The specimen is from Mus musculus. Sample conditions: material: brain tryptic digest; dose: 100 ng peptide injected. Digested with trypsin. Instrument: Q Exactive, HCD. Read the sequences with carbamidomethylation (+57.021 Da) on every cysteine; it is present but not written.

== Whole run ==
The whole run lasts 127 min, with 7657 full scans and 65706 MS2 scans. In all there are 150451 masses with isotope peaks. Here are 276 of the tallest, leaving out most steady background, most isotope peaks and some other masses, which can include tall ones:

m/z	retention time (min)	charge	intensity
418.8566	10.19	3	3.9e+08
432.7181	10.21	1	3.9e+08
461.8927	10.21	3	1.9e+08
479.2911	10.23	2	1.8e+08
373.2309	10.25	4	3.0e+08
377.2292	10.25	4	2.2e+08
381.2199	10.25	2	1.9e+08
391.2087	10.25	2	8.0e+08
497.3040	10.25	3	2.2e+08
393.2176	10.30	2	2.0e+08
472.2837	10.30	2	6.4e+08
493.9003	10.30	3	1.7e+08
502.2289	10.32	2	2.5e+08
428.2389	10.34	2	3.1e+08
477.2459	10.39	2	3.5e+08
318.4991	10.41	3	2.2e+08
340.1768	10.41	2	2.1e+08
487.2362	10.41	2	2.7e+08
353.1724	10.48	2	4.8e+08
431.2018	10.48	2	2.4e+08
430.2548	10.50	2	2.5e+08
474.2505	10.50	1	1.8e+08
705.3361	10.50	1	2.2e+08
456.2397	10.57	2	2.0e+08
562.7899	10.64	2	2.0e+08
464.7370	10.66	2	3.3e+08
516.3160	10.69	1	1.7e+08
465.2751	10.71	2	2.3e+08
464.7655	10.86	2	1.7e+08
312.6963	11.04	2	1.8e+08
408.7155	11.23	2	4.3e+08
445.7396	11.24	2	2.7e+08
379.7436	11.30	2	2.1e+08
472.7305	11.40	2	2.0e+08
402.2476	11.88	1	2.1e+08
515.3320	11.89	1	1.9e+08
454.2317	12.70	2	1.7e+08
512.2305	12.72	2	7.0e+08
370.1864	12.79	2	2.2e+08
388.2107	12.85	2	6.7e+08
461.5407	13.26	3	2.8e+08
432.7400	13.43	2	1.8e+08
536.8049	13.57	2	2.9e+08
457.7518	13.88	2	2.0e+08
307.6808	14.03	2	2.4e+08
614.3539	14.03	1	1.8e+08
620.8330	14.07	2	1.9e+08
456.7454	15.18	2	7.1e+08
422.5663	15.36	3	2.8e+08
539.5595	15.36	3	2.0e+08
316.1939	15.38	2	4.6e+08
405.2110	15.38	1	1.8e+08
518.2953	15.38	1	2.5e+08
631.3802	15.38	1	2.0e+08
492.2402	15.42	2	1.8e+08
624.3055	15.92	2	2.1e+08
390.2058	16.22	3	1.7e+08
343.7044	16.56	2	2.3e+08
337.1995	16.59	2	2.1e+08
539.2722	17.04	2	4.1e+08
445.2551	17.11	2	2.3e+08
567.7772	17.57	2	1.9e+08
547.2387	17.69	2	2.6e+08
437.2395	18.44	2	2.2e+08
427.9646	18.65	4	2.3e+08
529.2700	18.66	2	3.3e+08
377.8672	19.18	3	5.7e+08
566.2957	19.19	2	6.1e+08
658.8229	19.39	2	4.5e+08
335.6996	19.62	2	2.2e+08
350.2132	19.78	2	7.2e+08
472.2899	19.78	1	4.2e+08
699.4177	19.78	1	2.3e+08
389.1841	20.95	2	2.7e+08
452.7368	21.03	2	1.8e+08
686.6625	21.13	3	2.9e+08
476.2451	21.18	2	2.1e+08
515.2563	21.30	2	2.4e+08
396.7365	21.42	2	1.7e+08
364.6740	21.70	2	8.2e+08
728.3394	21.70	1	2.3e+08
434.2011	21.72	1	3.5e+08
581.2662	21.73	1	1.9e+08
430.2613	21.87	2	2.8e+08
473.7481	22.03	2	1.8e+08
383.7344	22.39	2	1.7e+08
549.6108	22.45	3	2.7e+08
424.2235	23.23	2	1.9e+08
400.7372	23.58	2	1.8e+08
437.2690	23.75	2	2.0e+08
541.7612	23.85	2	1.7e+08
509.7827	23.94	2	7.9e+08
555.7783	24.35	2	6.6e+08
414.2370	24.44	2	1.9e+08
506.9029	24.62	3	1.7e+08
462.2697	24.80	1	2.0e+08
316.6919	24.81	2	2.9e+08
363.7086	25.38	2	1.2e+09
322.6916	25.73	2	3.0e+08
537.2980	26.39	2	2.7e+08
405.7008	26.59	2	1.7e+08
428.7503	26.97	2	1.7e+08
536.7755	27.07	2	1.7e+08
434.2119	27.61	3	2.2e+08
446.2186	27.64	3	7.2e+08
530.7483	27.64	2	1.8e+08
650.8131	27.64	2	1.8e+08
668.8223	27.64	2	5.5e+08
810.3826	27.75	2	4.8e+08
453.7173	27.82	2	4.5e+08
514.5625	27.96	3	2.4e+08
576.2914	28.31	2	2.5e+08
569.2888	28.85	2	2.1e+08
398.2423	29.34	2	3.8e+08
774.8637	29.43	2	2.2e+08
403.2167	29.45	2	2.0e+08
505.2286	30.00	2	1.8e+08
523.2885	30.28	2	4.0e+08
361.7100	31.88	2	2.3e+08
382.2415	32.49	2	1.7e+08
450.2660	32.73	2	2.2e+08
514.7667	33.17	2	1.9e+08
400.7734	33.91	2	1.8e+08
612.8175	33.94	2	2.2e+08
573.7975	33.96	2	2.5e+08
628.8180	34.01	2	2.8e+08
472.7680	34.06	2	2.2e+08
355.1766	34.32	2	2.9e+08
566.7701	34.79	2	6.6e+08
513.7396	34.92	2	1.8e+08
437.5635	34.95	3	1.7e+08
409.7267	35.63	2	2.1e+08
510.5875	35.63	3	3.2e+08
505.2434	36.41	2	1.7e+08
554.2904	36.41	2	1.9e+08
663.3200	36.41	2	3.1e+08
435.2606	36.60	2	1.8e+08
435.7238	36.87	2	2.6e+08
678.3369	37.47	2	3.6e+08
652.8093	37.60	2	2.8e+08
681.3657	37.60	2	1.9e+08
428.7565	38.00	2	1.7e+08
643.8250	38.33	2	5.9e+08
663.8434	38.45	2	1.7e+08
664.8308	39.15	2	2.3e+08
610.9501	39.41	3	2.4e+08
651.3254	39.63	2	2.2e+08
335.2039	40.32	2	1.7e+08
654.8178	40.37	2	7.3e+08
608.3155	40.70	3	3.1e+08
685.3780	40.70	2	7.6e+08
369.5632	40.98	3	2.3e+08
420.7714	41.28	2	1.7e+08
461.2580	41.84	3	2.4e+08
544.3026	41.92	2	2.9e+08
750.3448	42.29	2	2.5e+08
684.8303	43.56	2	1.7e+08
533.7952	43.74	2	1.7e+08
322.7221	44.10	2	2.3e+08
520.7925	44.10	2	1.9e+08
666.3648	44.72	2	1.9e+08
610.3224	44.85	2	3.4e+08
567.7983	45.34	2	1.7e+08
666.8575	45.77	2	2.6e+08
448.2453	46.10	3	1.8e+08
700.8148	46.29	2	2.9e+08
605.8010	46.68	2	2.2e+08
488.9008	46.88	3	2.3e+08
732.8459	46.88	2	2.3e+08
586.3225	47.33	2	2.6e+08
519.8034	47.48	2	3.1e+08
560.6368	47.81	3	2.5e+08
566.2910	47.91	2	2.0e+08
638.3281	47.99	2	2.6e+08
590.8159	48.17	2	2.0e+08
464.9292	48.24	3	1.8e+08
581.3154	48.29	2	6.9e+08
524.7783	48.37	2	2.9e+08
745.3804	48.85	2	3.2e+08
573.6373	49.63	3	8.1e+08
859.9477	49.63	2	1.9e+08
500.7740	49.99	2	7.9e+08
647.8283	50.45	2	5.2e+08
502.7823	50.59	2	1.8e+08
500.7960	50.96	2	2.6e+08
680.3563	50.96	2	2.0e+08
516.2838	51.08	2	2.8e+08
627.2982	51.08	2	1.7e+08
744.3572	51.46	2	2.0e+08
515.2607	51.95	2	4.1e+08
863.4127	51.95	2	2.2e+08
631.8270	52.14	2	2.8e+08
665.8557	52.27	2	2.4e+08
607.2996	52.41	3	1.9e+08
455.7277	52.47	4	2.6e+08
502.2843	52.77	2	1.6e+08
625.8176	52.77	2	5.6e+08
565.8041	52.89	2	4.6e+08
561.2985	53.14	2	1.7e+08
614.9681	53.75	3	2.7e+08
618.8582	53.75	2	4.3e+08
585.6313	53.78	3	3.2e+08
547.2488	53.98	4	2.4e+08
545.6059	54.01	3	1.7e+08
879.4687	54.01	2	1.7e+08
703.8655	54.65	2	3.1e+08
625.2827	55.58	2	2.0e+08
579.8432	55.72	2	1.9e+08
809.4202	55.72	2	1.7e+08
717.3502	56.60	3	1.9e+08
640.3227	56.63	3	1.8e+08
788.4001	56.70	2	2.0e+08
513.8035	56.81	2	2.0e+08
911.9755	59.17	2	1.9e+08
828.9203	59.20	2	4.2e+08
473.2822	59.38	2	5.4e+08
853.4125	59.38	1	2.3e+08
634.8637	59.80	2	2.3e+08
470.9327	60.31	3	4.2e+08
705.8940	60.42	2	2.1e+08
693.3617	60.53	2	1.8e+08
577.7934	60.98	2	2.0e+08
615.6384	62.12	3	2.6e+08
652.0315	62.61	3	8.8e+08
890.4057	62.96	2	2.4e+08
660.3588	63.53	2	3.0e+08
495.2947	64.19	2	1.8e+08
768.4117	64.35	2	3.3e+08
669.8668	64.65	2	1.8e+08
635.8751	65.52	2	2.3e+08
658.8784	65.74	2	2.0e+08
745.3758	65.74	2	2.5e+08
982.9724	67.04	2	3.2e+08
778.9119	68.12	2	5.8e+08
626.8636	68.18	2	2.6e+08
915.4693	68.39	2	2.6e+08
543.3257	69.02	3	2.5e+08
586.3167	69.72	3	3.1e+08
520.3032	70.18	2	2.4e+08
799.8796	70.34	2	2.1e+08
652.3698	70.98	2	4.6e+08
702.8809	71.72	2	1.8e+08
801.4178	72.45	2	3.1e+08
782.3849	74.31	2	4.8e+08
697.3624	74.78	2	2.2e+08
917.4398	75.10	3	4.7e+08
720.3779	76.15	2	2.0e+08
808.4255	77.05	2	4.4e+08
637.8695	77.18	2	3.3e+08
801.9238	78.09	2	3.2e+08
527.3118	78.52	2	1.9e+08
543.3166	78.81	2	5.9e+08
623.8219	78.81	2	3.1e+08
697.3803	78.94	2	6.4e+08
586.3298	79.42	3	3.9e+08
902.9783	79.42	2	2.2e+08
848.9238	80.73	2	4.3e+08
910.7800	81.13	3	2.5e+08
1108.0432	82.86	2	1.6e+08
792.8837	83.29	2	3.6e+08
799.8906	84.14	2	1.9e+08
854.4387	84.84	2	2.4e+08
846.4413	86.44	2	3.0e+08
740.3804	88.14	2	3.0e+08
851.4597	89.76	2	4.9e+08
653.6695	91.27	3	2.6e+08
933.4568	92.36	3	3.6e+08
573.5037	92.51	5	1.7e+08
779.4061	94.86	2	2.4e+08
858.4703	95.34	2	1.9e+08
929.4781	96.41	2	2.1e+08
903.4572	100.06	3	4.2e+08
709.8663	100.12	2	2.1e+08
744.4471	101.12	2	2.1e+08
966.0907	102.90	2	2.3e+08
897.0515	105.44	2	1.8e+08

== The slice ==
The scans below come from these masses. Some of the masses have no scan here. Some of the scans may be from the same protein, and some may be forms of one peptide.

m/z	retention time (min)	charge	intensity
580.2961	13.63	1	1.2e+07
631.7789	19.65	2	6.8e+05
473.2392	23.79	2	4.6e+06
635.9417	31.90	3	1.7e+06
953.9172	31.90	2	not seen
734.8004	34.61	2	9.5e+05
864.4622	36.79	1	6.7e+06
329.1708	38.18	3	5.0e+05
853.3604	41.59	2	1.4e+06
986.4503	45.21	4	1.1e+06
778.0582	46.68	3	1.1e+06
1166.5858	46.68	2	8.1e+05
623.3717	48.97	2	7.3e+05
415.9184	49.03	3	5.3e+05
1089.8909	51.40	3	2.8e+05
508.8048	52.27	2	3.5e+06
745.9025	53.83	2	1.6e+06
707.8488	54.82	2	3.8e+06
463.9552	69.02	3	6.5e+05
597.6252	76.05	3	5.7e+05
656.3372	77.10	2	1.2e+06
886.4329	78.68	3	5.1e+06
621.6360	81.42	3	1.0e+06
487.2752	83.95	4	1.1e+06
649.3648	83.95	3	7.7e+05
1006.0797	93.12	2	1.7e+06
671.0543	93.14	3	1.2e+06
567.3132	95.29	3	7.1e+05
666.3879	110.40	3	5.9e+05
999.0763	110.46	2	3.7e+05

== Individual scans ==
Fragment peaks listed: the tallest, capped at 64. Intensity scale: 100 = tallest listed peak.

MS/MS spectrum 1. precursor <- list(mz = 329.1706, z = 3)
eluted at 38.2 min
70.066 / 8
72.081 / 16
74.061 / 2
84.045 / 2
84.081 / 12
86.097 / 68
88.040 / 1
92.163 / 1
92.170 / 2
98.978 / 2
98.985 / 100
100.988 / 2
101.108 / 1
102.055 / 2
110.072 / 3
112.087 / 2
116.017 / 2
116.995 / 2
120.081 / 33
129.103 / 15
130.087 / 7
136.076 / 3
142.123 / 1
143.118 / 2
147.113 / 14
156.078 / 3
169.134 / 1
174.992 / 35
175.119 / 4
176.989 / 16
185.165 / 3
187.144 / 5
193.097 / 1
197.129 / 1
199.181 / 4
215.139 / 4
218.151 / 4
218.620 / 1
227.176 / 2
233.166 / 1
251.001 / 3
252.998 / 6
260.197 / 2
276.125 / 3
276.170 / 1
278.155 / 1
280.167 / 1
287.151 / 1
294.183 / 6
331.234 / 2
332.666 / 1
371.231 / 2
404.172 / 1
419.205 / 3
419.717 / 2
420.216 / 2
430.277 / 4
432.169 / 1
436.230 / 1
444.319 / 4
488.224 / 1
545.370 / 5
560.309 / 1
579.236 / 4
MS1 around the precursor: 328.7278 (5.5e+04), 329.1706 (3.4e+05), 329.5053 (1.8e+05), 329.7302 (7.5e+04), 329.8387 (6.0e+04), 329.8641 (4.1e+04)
Top candidate: FRDCLFK
Assignment confidence: very strong
Source protein: Inositol 1,4,5-trisphosphate-gated calcium channel ITPR1 (Itpr1, P11881) (or a close relative)
Marked peaks: {"y1": 147.113, "y1²⁺": 74.061, "y2": 294.183, "y6²⁺": 419.717, "b3": 419.205, "b4": 579.236, "y1-H2O": 129.103, "y1-NH3": 130.087, "y2-H2O": 276.170, "b2-NH3": 287.151, "int. RDC": 432.169, "K-NH3 immonium": 84.081, "L/I immonium": 86.097, "D immonium": 88.040, "K immonium": 101.108, "R-NH3 immonium": 112.087, "F immonium": 120.081, "y6²⁺ 13C": 420.216}

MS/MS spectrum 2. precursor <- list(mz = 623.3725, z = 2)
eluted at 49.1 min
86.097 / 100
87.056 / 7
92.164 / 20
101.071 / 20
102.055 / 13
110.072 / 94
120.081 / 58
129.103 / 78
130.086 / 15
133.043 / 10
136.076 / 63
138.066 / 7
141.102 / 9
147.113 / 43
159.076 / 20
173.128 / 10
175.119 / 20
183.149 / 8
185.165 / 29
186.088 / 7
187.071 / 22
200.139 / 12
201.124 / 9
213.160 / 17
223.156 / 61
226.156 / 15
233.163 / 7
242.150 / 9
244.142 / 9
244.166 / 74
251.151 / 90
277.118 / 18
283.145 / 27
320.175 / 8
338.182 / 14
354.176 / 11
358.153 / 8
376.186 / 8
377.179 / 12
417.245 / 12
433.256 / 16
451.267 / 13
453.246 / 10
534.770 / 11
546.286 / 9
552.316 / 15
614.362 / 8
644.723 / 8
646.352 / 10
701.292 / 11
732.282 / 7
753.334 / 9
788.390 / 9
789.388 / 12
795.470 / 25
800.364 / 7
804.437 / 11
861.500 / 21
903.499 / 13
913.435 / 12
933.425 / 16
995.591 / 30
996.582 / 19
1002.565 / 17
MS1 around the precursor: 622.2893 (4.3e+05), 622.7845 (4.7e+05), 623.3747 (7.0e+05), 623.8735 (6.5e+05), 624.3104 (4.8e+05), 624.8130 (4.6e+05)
Top candidate: HLSLPAGQVVPK
Assignment confidence: very strong
Source protein: Hyccin 2 (Hycc2, Q8C729)
Marked peaks: {"y1": 147.113, "y2": 244.166, "y8": 795.470, "y10": 995.591, "b2": 251.151, "b3": 338.182, "b4": 451.267, "b8": 804.437, "b9": 903.499, "b10": 1002.565, "y1-H2O": 129.103, "y1-NH3": 130.086, "y2-H2O": 226.156, "b3-H2O": 320.175, "b4-H2O": 433.256, "a2": 223.156, "prec-H2O²⁺": 614.362, "int. LS-CO": 173.128, "int. GQ": 186.088, "int. LS": 201.124, "int. PAGQ": 354.176, "int. PAGQV": 453.246, "int. PAGQVV": 552.316, "L/I immonium": 86.097, "Q immonium": 101.071, "H immonium": 110.072}

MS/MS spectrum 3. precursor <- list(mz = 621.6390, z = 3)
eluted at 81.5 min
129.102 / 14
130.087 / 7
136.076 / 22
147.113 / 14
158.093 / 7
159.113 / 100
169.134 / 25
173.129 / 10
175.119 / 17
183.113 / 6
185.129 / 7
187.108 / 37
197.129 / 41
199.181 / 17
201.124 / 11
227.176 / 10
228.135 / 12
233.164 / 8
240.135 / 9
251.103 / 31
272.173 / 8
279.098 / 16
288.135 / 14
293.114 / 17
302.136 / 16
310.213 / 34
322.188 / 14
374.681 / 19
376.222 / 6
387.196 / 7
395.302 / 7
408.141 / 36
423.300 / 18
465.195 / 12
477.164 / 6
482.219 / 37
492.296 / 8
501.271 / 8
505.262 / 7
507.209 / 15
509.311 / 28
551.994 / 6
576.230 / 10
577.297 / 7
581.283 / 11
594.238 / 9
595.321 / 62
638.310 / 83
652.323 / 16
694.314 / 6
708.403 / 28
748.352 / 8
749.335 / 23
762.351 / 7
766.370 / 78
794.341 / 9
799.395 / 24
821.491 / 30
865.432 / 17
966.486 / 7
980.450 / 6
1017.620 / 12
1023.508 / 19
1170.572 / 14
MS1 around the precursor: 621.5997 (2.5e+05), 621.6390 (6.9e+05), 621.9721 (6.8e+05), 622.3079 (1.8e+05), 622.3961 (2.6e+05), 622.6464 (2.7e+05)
Top candidate: SVDYEVFGTVQGVCFR
Assignment confidence: strong
Source protein: Acylphosphatase-2 (Acyp2, P56375)
Marked peaks: {"y1": 175.119, "y2": 322.188, "y3": 482.219, "y4": 581.283, "y5": 638.310, "y6": 766.370, "y7": 865.432, "y8": 966.486, "y9": 1023.508, "y10": 1170.572, "b2": 187.108, "b3": 302.136, "b4": 465.195, "b5": 594.238, "y1-NH3": 158.093, "y6-NH3": 749.335, "b5-H2O": 576.230, "a2": 159.113, "int. TV-CO": 173.129, "int. TV-H2O": 183.113, "int. TV": 201.124, "int. VQ": 228.135, "int. DY-CO": 251.103, "int. DY": 279.098, "int. YE": 293.114, "int. DYE": 408.141, "int. VDYE": 507.209, "Y immonium": 136.076}

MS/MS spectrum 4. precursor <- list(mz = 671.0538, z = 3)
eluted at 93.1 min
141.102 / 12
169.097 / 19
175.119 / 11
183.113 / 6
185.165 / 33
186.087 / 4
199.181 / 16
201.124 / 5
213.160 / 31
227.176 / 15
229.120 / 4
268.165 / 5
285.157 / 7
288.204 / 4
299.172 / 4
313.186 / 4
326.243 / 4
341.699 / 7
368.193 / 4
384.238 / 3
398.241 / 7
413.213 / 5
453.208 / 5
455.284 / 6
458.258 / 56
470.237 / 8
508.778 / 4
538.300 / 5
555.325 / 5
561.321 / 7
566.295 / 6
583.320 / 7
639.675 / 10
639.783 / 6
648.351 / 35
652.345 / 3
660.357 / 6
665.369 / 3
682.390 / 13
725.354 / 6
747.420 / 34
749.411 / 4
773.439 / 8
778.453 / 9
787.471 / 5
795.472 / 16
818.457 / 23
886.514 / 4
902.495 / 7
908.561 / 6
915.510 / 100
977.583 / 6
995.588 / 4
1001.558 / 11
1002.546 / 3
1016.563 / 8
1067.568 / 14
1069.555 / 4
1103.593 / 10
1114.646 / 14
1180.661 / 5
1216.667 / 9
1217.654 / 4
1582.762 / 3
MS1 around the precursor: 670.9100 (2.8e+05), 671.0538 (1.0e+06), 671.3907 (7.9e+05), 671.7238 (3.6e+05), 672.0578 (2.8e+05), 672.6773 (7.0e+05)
Top candidate: LVIGQNGILSTPAVSCIIR
Assignment confidence: very strong
Source protein: Phosphoglucomutase-1 (Pgm1, Q9D0F9)
Marked peaks: {"y1": 175.119, "y2": 288.204, "y4": 561.321, "y5": 648.351, "y6": 747.420, "y7": 818.457, "y8": 915.510, "y8²⁺": 458.258, "y9": 1016.563, "y9²⁺": 508.778, "y10": 1103.593, "y11": 1216.667, "b2": 213.160, "b3": 326.243, "b7": 682.390, "b8": 795.472, "b9": 908.561, "b10": 995.588, "b8-NH3": 778.453, "b10-H2O": 977.583, "a2": 185.165, "int. PA-CO": 141.102, "int. PA": 169.097, "int. LS-H2O": 183.113, "int. GQ": 186.087, "int. IL-CO": 199.181, "int. LS": 201.124, "int. IL": 227.176, "int. PAV": 268.165, "int. NGI": 285.157, "int. IGQ": 299.172, "int. VIGQ": 398.241, "int. IGQN": 413.213}

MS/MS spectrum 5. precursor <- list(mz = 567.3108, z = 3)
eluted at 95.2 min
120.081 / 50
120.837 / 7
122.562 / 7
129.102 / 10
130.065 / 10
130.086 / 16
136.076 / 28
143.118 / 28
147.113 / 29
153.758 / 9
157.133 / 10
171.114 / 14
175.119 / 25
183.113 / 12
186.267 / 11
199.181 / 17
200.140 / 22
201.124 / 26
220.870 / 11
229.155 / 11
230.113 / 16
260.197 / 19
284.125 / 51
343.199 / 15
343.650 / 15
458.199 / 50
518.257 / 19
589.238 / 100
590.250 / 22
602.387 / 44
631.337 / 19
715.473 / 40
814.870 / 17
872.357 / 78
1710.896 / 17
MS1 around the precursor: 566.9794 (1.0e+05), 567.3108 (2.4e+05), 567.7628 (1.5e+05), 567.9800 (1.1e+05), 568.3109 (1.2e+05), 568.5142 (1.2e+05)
Top candidate: RGEDMPADILTQILK
Assignment confidence: very strong
Source protein: Cholesterol 24-hydroxylase (Cyp46a1, Q9WVK8)
Marked peaks: {"y1": 147.113, "y2": 260.197, "y5": 602.387, "y6": 715.473, "b4": 458.199, "b5": 589.238, "b6²⁺": 343.650, "b8": 872.357, "y1-H2O": 129.102, "y1-NH3": 130.086, "int. TQ": 230.113, "int. PAD": 284.125, "int. LTQ": 343.199}

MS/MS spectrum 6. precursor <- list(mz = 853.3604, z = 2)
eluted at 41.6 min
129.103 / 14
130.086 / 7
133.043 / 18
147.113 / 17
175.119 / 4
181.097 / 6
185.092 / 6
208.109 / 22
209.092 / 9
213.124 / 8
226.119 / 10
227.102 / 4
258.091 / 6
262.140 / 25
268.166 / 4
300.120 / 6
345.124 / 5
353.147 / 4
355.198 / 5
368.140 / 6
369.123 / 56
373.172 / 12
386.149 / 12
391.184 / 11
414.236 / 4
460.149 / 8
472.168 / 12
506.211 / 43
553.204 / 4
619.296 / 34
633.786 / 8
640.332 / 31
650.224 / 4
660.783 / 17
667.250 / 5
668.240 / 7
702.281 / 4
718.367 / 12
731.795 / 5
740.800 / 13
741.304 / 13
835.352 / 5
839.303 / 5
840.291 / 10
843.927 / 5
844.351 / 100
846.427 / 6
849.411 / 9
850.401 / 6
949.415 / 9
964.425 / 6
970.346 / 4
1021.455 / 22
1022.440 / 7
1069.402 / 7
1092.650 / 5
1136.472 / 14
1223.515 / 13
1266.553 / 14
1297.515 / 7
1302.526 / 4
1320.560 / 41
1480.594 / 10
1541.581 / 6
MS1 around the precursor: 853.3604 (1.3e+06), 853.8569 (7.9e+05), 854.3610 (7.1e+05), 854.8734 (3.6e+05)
Top candidate: QPCPSDGDMVIDEDK
Assignment confidence: very strong
Source protein: PC4 and SFRS1-interacting protein (Psip1, Q99JF8)
Marked peaks: {"y1": 147.113, "y2": 262.140, "y3": 391.184, "y4": 506.211, "y5": 619.296, "y6": 718.367, "y7": 849.411, "y8": 964.425, "y9": 1021.455, "y10": 1136.472, "y11": 1223.515, "y12": 1320.560, "y12²⁺": 660.783, "y13": 1480.594, "y13²⁺": 740.800, "b2": 226.119, "b3": 386.149, "y1-H2O": 129.103, "y1-NH3": 130.086, "y3-H2O": 373.172, "y13-H2O²⁺": 731.795, "b2-H2O": 208.109, "b2-NH3": 209.092, "b3-H2O": 368.140, "b3-NH3": 369.123, "b5-NH3": 553.204, "b6-H2O": 667.250, "b6-NH3": 668.240, "b8-H2O": 839.303, "b8-NH3": 840.291, "b9-H2O": 970.346, "b10-H2O": 1069.402, "b12-H2O": 1297.515, "b14-H2O": 1541.581, "prec-H2O²⁺": 844.351, "int. PS": 185.092, "int. PC": 258.091, "int. PSD": 300.120, "int. CPS": 345.124, "int. CPSD": 460.149, "int. PSDGD": 472.168, "C(cam) immonium": 133.043, "y13²⁺ 13C": 741.304}

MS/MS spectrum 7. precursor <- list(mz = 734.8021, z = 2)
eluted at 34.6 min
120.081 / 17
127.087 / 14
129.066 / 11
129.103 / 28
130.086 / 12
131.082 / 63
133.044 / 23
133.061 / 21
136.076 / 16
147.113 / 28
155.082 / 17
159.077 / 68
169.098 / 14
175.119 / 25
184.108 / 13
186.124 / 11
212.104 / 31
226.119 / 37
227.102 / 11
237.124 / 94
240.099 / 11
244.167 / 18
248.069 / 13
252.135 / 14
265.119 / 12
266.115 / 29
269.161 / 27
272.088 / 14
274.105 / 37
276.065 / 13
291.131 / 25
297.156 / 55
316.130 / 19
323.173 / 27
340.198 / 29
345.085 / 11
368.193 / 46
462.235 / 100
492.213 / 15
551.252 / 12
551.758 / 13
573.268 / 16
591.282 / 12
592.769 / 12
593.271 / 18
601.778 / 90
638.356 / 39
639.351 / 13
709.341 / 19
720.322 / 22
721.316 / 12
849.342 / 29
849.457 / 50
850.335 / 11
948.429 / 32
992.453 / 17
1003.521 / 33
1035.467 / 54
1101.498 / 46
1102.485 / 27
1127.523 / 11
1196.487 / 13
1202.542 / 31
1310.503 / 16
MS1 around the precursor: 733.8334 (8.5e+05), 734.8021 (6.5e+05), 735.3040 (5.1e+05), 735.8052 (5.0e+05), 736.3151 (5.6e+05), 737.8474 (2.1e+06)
Top candidate: SADCSVEEEPW[Dioxidation]K
Assignment confidence: strong
Source protein: Excitatory amino acid transporter 2 (Slc1a2, P43006)
Marked peaks: {"y1": 147.113, "y3": 462.235, "y4": 591.282, "y5": 720.322, "y7": 948.429, "y8": 1035.467, "b2": 159.077, "b3": 274.105, "y1-H2O": 129.103, "y1-NH3": 130.086, "y4-H2O": 573.268, "a2": 131.082, "C(cam) immonium": 133.044}

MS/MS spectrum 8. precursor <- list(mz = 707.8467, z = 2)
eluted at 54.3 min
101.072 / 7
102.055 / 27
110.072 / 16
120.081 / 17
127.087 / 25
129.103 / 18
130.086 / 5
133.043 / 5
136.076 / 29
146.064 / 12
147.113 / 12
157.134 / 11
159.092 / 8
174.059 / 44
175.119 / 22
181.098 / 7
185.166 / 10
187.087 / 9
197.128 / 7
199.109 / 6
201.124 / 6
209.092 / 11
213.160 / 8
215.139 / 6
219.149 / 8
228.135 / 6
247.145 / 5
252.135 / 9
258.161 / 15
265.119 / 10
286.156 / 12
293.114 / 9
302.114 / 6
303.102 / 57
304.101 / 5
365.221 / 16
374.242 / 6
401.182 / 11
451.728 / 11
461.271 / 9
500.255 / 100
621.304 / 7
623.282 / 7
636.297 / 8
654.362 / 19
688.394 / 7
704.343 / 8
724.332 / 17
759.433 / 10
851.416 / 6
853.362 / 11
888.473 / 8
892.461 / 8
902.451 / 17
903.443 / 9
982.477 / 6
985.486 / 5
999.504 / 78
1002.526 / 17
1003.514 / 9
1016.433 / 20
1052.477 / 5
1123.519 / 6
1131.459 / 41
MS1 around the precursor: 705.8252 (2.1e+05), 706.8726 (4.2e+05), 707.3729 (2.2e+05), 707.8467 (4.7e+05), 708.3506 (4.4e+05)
Top candidate: [Acetyl]-MEIPPTHYAASR
Assignment confidence: very strong
Source protein: Latexin (Lxn, P70202)
Marked peaks: {"y1": 175.119, "y6": 704.343, "y8": 902.451, "y8²⁺": 451.728, "y9": 999.504, "y9²⁺": 500.255, "b1": 174.059, "b2": 303.102, "y9-NH3": 982.477, "a1": 146.064, "int. PT-H2O": 181.098, "int. PT": 199.109, "E immonium": 102.055, "H immonium": 110.072, "Y immonium": 136.076}
Further peaks fit a co-eluting peptide: VWDYETGDFER, 2+, precursor 708.80. Ions: b2 286.156, b3 401.182, y5 623.282, y6 724.332, y8 1016.433, y9 1131.459

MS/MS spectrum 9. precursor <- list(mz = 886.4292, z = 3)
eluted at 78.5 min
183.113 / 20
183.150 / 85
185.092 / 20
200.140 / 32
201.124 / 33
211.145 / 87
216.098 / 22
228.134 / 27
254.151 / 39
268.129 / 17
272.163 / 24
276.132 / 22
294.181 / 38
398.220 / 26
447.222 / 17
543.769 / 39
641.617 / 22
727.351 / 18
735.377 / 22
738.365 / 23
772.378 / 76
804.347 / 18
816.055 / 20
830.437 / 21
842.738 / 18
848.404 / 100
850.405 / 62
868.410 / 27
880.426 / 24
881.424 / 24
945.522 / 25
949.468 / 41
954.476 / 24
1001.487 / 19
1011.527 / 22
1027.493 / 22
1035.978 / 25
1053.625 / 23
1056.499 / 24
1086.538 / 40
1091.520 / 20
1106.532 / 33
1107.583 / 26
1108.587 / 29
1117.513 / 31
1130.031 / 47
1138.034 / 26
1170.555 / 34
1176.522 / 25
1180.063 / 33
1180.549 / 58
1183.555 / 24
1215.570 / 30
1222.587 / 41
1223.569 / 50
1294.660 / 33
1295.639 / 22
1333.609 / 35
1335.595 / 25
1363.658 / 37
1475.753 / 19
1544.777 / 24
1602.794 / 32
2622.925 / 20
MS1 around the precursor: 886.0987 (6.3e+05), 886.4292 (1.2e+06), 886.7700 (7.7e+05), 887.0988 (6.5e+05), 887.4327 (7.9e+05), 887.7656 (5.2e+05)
Top candidate: LPSTGEGTQFYLFEHVDNAQQFK at M+1
Assignment confidence: moderate
Alternative assignments: LPSTGEGTQ[Deamidated]FYLFEHVDNAQQFK (very weak)
Source protein: Heme oxygenase 2 (Hmox2, O70252)
Marked peaks for the leading candidate: {"y2": 294.181, "y6": 735.377, "y7": 850.405, "y8": 949.468, "y9": 1086.538, "y9²⁺": 543.769, "y10": 1215.570, "y12": 1475.753, "y12²⁺": 738.365, "y20²⁺": 1180.063, "y21²⁺": 1223.569, "y22³⁺": 848.404, "b2": 211.145, "y17-H2O²⁺": 1027.493, "a2": 183.150, "prec-NH3³⁺": 880.426}

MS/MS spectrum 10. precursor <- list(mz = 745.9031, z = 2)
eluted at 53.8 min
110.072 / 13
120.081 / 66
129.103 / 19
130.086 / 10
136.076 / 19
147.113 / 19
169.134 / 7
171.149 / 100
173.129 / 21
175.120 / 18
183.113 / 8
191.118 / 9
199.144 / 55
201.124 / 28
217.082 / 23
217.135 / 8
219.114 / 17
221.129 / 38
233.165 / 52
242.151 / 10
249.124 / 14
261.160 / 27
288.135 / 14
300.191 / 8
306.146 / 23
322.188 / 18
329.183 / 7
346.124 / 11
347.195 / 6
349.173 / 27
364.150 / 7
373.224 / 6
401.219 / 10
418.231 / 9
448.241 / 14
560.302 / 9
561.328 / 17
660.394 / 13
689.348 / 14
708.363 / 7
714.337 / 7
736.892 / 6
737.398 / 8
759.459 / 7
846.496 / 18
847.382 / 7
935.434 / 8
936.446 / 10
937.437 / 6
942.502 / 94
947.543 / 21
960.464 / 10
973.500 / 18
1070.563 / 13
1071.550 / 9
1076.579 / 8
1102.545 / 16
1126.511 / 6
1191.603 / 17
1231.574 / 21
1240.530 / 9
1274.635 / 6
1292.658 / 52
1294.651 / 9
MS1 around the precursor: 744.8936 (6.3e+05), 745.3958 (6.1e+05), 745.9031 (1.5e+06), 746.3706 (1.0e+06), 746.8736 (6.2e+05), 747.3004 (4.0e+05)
Top candidate: VVTDETSVVLVSDK
Assignment confidence: very strong
Source protein: Ankyrin-1 (Ank1, Q02357)
Marked peaks: {"y1": 147.113, "y3": 349.173, "y4": 448.241, "y5": 561.328, "y6": 660.394, "y7": 759.459, "y8": 846.496, "y9": 947.543, "y10": 1076.579, "y11": 1191.603, "y12": 1292.658, "b2": 199.144, "b3": 300.191, "y1-H2O": 129.103, "y1-NH3": 130.086, "b7-H2O": 714.337, "a2": 171.149, "prec-H2O²⁺": 736.892, "int. TDE": 346.124, "prec-H2O²⁺ 13C": 737.398}

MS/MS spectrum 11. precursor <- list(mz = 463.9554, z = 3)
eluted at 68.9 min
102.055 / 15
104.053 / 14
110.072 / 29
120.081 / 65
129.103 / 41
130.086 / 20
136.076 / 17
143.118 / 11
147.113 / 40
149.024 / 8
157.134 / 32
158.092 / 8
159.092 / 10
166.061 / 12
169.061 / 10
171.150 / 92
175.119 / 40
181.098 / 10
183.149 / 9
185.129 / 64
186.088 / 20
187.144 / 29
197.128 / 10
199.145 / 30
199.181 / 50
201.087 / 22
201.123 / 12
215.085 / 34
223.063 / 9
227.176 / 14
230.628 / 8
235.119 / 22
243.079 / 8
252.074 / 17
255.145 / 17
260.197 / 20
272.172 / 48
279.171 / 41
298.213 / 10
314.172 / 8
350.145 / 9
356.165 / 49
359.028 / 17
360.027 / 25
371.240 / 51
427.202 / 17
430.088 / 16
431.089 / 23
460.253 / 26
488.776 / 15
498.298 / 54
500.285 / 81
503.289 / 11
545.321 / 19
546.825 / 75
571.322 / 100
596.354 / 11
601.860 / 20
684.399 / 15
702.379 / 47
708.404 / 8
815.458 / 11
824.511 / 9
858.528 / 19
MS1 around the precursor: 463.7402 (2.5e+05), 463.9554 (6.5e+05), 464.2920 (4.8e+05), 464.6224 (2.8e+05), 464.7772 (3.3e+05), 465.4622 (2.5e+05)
Top candidate: VVVPHDVGLTILK
Assignment confidence: very strong
Source protein: Heat shock 70 kDa protein 12B (Hspa12b, Q9CZJ2)
Marked peaks: {"y1": 147.113, "y2": 260.197, "y3²⁺": 187.144, "y8": 858.528, "y9²⁺": 498.298, "y10²⁺": 546.825, "y11²⁺": 596.354, "b2": 199.145, "b3": 298.213, "y1-H2O": 129.103, "y1-NH3": 130.086, "b10-H2O²⁺": 500.285, "a2": 171.150, "int. PHD": 350.145, "H immonium": 110.072}

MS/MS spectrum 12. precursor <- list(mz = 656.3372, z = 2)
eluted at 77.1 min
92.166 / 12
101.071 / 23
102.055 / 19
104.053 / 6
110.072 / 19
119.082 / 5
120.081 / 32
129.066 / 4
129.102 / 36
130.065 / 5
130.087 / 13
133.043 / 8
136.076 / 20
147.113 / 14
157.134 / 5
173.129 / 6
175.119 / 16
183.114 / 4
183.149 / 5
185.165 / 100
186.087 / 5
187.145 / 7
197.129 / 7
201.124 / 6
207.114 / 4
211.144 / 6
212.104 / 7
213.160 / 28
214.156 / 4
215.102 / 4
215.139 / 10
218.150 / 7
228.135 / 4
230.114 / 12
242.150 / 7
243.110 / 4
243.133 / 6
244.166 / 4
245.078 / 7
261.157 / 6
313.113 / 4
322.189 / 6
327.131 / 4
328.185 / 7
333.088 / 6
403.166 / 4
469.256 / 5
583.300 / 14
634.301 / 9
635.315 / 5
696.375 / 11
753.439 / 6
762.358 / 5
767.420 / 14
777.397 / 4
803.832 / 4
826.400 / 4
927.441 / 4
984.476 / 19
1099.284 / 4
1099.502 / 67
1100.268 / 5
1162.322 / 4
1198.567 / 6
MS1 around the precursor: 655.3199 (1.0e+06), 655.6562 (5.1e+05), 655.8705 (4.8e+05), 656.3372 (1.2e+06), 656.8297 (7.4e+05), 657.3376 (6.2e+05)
Top candidate: LVNGCALNFFR at M+1
Assignment confidence: moderate
Source protein: NADH dehydrogenase [ubiquinone] 1 alpha subcomplex subunit 8 (Ndufa8, Q9DCJ5), if the peptide is right
Marked peaks: {"y1": 175.119, "y2": 322.189, "y3": 469.256, "y4": 583.300, "y6": 767.420, "y8": 984.476, "b2": 213.160, "a2": 185.165, "F immonium": 120.081, "C(cam) immonium": 133.043}

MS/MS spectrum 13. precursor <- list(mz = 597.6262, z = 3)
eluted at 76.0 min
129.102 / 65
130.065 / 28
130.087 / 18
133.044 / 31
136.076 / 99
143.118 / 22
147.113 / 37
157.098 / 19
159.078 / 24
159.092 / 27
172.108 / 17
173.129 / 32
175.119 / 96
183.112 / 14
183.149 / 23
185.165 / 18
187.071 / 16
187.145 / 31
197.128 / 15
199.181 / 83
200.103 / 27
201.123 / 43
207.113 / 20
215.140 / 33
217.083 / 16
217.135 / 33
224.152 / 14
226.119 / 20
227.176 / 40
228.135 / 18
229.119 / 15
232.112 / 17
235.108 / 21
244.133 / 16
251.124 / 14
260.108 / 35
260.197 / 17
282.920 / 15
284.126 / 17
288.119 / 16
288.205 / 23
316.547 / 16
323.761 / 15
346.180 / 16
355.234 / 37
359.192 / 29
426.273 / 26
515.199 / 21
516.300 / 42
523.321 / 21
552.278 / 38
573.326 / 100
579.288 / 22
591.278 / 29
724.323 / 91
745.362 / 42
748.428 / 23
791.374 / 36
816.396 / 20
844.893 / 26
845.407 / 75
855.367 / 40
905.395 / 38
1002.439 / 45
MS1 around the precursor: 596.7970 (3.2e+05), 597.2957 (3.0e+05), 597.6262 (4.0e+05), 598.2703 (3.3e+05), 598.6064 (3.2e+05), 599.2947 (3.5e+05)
Top candidate: LLQAPFTDCGDGPMLR
Assignment confidence: very strong
Source protein: Inositol 1,4,5-trisphosphate-gated calcium channel ITPR1 (Itpr1, P11881)
Marked peaks: {"y1": 175.119, "y2": 288.205, "y4": 516.300, "y5": 573.326, "y7": 745.362, "y8": 905.395, "b2": 227.176, "b3": 355.234, "b4": 426.273, "b5": 523.321, "a2": 199.181, "int. PFT": 346.180, "C(cam) immonium": 133.044}

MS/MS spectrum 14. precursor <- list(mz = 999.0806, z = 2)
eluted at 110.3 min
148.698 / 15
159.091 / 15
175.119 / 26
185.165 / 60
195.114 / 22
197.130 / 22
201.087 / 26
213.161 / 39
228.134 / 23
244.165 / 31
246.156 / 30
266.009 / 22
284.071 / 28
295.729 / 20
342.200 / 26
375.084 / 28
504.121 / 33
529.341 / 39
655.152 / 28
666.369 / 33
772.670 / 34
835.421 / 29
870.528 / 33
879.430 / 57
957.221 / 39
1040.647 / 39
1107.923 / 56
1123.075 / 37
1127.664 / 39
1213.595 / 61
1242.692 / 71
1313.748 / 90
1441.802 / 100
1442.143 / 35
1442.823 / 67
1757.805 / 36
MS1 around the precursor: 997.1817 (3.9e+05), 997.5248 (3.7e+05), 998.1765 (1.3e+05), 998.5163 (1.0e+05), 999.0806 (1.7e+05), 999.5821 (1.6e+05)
Top candidate: LVETLQADSGLLLDALVAR
Assignment confidence: very strong
Source protein: Nucleolar protein 3 (Nol3, Q9D1X0)
Marked peaks: {"y1": 175.119, "y2": 246.156, "y5": 529.341, "y8": 870.528, "y10": 1040.647, "y11": 1127.664, "y12": 1242.692, "y13": 1313.748, "y14": 1441.802, "b2": 213.161, "b3": 342.200, "b6-H2O": 666.369, "a2": 185.165}

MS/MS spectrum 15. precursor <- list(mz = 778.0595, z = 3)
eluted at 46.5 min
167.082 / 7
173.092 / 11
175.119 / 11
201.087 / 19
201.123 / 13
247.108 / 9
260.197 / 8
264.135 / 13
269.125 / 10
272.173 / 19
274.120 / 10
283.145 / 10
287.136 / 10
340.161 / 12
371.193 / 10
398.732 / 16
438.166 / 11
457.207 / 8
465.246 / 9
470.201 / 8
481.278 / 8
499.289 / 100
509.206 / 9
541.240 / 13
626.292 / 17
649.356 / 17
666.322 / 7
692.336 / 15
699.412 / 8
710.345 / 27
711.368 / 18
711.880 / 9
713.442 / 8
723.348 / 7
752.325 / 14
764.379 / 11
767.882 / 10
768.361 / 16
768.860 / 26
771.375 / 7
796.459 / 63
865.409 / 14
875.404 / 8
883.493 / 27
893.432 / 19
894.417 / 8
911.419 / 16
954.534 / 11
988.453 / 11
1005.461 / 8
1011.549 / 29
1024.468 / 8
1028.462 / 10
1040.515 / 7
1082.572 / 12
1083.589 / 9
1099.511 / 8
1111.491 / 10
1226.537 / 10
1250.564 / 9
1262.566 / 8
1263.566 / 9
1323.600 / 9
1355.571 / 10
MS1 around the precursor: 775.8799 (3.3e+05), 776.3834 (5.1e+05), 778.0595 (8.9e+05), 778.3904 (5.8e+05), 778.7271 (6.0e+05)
Top candidate: TGSPGGPGVGGSPGGGAAGASPSLPPSAK
Assignment confidence: strong
Source protein: Cytoplasmic dynein 1 light intermediate chain 1 (Dync1li1, Q8R1Q8)
Marked peaks: {"y5": 499.289, "y7": 699.412, "y8": 796.459, "y8²⁺": 398.732, "y9": 883.493, "y10": 954.534, "y11": 1011.549, "y12": 1082.572, "y17²⁺": 711.368, "b6": 457.207, "b9": 710.345, "b12": 911.419, "b17": 1250.564, "y2-NH3": 201.123, "y5-H2O": 481.278, "b9-H2O": 692.336, "int. GGPG": 269.125, "int. AGAS": 287.136, "int. PGGGA": 340.161, "int. PGGPGV": 465.246}
Further peaks fit a co-eluting peptide: AEEDSMEDPYELK, 2+, precursor 778.33. Ions: b2 201.087, y2 260.197, y5 649.356, y6 764.379, y7 893.432, y8 1024.468, y11 1355.571

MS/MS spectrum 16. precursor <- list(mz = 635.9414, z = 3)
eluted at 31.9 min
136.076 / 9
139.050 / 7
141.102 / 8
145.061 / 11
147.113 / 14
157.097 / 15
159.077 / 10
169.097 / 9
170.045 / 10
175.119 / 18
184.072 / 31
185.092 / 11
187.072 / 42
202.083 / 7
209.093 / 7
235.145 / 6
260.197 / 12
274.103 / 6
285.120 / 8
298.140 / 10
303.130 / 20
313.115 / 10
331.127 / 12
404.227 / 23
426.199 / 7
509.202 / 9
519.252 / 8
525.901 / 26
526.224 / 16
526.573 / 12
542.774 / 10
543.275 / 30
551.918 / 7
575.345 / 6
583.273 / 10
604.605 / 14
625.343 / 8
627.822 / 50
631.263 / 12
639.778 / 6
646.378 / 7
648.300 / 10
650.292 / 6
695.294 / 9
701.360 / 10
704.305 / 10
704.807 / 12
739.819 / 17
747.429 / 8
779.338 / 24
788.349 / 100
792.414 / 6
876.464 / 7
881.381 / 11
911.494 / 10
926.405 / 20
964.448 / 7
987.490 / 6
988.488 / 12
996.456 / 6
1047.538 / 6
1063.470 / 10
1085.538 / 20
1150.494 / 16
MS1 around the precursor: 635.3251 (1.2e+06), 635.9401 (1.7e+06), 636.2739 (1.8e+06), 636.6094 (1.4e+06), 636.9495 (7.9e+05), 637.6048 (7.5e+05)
Top candidate: GSGEPAEQSHFMEDGTAR
Assignment confidence: very strong
Source protein: Caskin-1 (Caskin1, Q6P9K8)
Marked peaks: {"y1": 175.119, "y4": 404.227, "y5": 519.252, "y6": 648.300, "y7": 779.338, "y8": 926.405, "y9": 1063.470, "y10": 1150.494, "y11²⁺": 639.778, "y12²⁺": 704.305, "y13²⁺": 739.819, "y14²⁺": 788.349, "y16²⁺": 881.381, "b2": 145.061, "b3": 202.083, "b4": 331.127, "y6-NH3": 631.263, "y12-H2O²⁺": 695.294, "b3-H2O": 184.072, "b4-H2O": 313.115, "a4": 303.130, "int. PA-CO": 141.102, "int. GT": 159.077, "int. PA": 169.097, "int. GE": 187.072, "int. SGE": 274.103, "int. EPA": 298.140, "int. PAEQ": 426.199, "int. PAEQSH": 650.292, "y12²⁺ 13C": 704.807}
Further peaks fit a co-eluting peptide: QPGNETADTVLK, 2+, precursor 636.83. Ions: y1 147.113, y2 260.197, b5 526.224, y5 575.345, y6 646.378, y7 747.429, y8 876.464, y10 1047.538

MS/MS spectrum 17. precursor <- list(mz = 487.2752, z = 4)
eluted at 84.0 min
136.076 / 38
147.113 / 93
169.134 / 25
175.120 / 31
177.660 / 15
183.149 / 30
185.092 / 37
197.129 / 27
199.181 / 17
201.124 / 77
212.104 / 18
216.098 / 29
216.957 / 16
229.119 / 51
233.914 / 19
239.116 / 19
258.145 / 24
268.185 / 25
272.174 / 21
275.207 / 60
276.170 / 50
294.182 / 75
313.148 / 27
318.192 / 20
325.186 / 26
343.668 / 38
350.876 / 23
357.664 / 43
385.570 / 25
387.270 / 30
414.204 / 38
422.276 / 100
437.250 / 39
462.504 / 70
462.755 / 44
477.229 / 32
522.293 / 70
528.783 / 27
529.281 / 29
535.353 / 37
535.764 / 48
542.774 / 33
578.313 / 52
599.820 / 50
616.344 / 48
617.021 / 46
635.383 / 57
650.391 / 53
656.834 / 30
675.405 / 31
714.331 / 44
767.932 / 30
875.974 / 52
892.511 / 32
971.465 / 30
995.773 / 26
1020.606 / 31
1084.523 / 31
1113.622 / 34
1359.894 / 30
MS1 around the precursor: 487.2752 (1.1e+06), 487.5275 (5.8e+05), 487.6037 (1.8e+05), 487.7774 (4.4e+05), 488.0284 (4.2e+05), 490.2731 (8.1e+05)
Top candidate: KVPSQYTHLSGLLDIFK
Assignment confidence: strong
Source protein: Rab3 GTPase-activating protein catalytic subunit (Rab3gap1, Q80UJ7)
Marked peaks: {"y1": 147.113, "y2": 294.182, "y4": 522.293, "y5": 635.383, "y5²⁺": 318.192, "y8": 892.511, "y13²⁺": 767.932, "b11²⁺": 599.820, "y2-H2O": 276.170, "int. LSG": 258.145, "int. PSQ": 313.148, "Y immonium": 136.076}

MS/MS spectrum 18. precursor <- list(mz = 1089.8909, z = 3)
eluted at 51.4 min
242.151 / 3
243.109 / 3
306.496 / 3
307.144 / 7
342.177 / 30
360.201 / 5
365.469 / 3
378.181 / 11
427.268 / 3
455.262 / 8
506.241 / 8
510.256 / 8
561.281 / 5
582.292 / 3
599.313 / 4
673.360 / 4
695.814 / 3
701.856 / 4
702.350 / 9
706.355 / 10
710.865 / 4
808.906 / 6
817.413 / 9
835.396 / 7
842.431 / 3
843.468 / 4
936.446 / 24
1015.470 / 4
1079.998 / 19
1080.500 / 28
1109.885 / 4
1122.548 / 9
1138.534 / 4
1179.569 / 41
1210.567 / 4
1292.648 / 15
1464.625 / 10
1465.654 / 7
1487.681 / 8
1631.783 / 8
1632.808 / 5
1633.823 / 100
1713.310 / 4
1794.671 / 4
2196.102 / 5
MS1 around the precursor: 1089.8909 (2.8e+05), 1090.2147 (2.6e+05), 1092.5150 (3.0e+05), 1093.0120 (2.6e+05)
Top candidate: not identified

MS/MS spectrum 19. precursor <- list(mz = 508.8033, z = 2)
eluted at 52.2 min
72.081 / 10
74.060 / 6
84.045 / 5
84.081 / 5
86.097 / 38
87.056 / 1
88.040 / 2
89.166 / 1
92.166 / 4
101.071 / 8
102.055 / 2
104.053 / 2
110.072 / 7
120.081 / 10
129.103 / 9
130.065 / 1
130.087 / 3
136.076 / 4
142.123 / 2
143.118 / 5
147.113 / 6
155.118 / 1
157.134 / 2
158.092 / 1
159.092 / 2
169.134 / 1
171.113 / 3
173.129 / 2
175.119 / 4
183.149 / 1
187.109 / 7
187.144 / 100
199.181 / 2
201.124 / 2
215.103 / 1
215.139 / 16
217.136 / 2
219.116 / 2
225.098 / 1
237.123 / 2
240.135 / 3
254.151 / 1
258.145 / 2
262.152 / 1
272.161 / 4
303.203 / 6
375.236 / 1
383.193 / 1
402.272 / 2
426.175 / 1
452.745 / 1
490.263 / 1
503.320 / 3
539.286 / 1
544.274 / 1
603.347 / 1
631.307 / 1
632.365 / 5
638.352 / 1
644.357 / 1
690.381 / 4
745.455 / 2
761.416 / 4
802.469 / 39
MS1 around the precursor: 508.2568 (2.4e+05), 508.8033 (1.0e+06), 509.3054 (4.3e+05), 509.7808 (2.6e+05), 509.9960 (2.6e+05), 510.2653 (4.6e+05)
Top candidate: TIGLETVGVK
Assignment confidence: very strong
Source protein: Thioredoxin reductase 1, cytoplasmic (Txnrd1, Q9JMH6)
Marked peaks: {"y1": 147.113, "y3": 303.203, "y4": 402.272, "y5": 503.320, "y6": 632.365, "y8": 802.469, "b2": 215.139, "b3": 272.161, "y1-H2O": 129.103, "y1-NH3": 130.087, "b3-H2O": 254.151, "a1": 74.060, "a2": 187.144, "int. IG-CO": 143.118, "int. IG": 171.113, "int. TV-CO": 173.129, "int. TV": 201.124, "int. TVG-H2O": 240.135, "int. TVG": 258.145, "V immonium": 72.081, "E-H2O immonium": 84.045, "K-NH3 immonium": 84.081, "L/I immonium": 86.097, "E immonium": 102.055}

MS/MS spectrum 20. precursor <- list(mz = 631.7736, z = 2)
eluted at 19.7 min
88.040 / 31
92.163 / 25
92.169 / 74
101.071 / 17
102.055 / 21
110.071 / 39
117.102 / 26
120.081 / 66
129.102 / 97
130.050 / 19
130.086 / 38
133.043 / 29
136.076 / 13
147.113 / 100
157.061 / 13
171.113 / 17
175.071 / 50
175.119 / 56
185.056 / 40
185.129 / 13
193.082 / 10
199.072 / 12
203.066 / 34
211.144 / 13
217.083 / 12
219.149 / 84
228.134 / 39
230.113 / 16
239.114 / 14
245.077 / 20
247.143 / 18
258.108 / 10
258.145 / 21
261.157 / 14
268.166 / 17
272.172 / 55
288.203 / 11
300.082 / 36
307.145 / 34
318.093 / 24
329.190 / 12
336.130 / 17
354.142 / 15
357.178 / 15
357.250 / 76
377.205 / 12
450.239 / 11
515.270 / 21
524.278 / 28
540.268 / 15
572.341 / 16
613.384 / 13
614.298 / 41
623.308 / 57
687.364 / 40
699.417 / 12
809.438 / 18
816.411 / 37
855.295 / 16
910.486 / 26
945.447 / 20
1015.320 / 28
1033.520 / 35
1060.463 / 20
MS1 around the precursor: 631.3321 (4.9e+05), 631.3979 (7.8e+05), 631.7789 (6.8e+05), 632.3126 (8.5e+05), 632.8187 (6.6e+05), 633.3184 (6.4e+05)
Top candidate: DSDEEDSQPLK
Assignment confidence: very strong
Source protein: Dedicator of cytokinesis protein 9 (Dock9, Q8BIK4)
Marked peaks: {"y1": 147.113, "y3": 357.250, "y5": 572.341, "y6": 687.364, "y7": 816.411, "y8": 945.447, "b2": 203.066, "b3": 318.093, "y1-H2O": 129.102, "y1-NH3": 130.086, "b2-H2O": 185.056, "b3-H2O": 300.082, "a1": 88.040, "a2": 175.071, "Q immonium": 101.071, "E immonium": 102.055}

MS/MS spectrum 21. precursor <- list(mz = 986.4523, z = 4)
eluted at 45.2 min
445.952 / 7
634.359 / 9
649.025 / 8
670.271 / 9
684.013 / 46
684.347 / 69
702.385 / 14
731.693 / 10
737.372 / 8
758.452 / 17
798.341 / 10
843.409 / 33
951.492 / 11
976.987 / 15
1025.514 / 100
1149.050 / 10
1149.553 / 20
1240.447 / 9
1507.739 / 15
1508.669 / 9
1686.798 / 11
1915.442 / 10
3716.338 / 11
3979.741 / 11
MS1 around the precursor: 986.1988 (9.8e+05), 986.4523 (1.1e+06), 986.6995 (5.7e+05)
Top candidate: QGEEPEGATESTGNQESCPPGIPDTGSASRPDTPGTAQK at M+2
Assignment confidence: weak
Alternative assignments: QGEEPEGATESTGN[Deamidated]QESCPPGIPDTGSASRPDTPGTAQK at M+1 (very weak)
Source protein: Protein phosphatase 1 regulatory subunit 1A (Ppp1r1a, Q9ERT9), if the peptide is right
Marked peaks for the leading candidate: {"y7": 702.385, "y15²⁺": 737.372, "y17²⁺": 843.409, "y20²⁺": 976.987, "y21²⁺": 1025.514, "y21³⁺": 684.013, "y23²⁺": 1149.050, "b6": 670.271, "b8": 798.341, "y21³⁺ 13C": 684.347, "y23²⁺ 13C": 1149.553}

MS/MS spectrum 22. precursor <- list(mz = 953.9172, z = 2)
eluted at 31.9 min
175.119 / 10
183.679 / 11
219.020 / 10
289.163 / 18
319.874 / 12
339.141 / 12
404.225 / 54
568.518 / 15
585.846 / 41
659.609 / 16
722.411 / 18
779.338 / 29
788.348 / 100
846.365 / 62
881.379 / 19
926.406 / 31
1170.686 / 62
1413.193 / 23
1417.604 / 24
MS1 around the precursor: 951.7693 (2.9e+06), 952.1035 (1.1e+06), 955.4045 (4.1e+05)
Top candidate: GSGEPAEQSHFMEDGTAR at M+1
Assignment confidence: strong
Source protein: Caskin-1 (Caskin1, Q6P9K8)
Marked peaks: {"y1": 175.119, "y4": 404.225, "y7": 779.338, "y8": 926.406, "y14²⁺": 788.348, "y16²⁺": 881.379}

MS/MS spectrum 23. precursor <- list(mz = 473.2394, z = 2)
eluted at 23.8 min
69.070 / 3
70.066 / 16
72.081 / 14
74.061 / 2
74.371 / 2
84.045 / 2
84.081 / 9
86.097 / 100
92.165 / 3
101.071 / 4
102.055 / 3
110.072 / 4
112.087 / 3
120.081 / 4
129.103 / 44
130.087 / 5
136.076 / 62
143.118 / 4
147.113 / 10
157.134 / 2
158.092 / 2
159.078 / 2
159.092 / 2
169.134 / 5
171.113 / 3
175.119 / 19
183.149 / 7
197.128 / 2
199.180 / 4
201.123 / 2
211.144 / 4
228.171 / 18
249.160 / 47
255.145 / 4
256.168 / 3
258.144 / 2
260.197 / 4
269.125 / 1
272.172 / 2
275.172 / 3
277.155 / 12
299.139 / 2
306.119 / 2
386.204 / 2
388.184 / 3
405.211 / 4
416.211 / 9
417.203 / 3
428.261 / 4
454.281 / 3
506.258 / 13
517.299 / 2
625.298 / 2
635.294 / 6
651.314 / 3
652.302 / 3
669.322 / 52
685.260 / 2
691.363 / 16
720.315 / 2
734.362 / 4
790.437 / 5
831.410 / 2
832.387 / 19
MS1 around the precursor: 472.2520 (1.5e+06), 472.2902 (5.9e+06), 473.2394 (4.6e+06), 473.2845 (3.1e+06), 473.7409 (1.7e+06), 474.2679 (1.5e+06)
Top candidate: IYYTTER
Assignment confidence: very strong
Source protein: Inositol 1,4,5-trisphosphate-gated calcium channel ITPR1 (Itpr1, P11881)
Marked peaks: {"y1": 175.119, "y3": 405.211, "y4": 506.258, "y5": 669.322, "y6": 832.387, "b2": 277.155, "y1-NH3": 158.092, "y3-NH3": 388.184, "y5-H2O": 651.314, "a2": 249.160, "T immonium": 74.061, "E-H2O immonium": 84.045, "L/I immonium": 86.097, "E immonium": 102.055, "R-NH3 immonium": 112.087, "Y immonium": 136.076}

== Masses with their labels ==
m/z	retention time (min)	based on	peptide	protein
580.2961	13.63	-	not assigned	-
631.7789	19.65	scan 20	DSDEEDSQPLK	Dock9
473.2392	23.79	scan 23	IYYTTER	Itpr1
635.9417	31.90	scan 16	GSGEPAEQSHFMEDGTAR	Caskin1
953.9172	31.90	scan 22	GSGEPAEQSHFMEDGTAR at M+1	Caskin1
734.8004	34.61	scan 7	SADCSVEEEPW[Dioxidation]K	Slc1a2
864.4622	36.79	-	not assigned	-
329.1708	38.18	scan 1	FRDCLFK	Itpr1 (or a close relative)
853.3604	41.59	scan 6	QPCPSDGDMVIDEDK	Psip1
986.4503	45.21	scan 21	QGEEPEGATESTGNQESCPPGIPDTGSASRPDTPGTAQK at M+2 (uncertain)	Ppp1r1a, if the peptide is right
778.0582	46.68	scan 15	TGSPGGPGVGGSPGGGAAGASPSLPPSAK	Dync1li1
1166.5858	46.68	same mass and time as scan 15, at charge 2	TGSPGGPGVGGSPGGGAAGASPSLPPSAK	Dync1li1
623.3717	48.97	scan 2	HLSLPAGQVVPK	Hycc2
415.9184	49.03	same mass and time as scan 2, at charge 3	HLSLPAGQVVPK	Hycc2
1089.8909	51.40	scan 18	not assigned	-
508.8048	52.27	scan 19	TIGLETVGVK	Txnrd1
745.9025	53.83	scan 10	VVTDETSVVLVSDK	Ank1
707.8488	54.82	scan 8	[Acetyl]-MEIPPTHYAASR	Lxn
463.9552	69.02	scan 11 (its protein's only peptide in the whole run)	VVVPHDVGLTILK	Hspa12b (rests on one peptide)
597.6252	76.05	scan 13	LLQAPFTDCGDGPMLR	Itpr1
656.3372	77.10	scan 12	LVNGCALNFFR at M+1 (uncertain)	Ndufa8, if the peptide is right
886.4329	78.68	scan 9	LPSTGEGTQFYLFEHVDNAQQFK at M+1 (uncertain)	Hmox2
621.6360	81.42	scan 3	SVDYEVFGTVQGVCFR	Acyp2
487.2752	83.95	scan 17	KVPSQYTHLSGLLDIFK	Rab3gap1
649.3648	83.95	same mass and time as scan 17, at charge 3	KVPSQYTHLSGLLDIFK	Rab3gap1
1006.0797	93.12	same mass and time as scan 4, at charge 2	LVIGQNGILSTPAVSCIIR	Pgm1
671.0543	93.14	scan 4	LVIGQNGILSTPAVSCIIR	Pgm1
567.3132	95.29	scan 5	RGEDMPADILTQILK	Cyp46a1
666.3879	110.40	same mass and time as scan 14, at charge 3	LVETLQADSGLLLDALVAR	Nol3
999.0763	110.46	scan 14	LVETLQADSGLLLDALVAR	Nol3

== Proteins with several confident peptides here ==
- Scans 1, 13 and 23: 3 peptides of Inositol 1,4,5-trisphosphate-gated calcium channel ITPR1 (Itpr1, P11881). These scans cover residues 53-59, 522-537 and 2226-2232 of its 2749 residues. 1 of the peptides could also come from a close relative.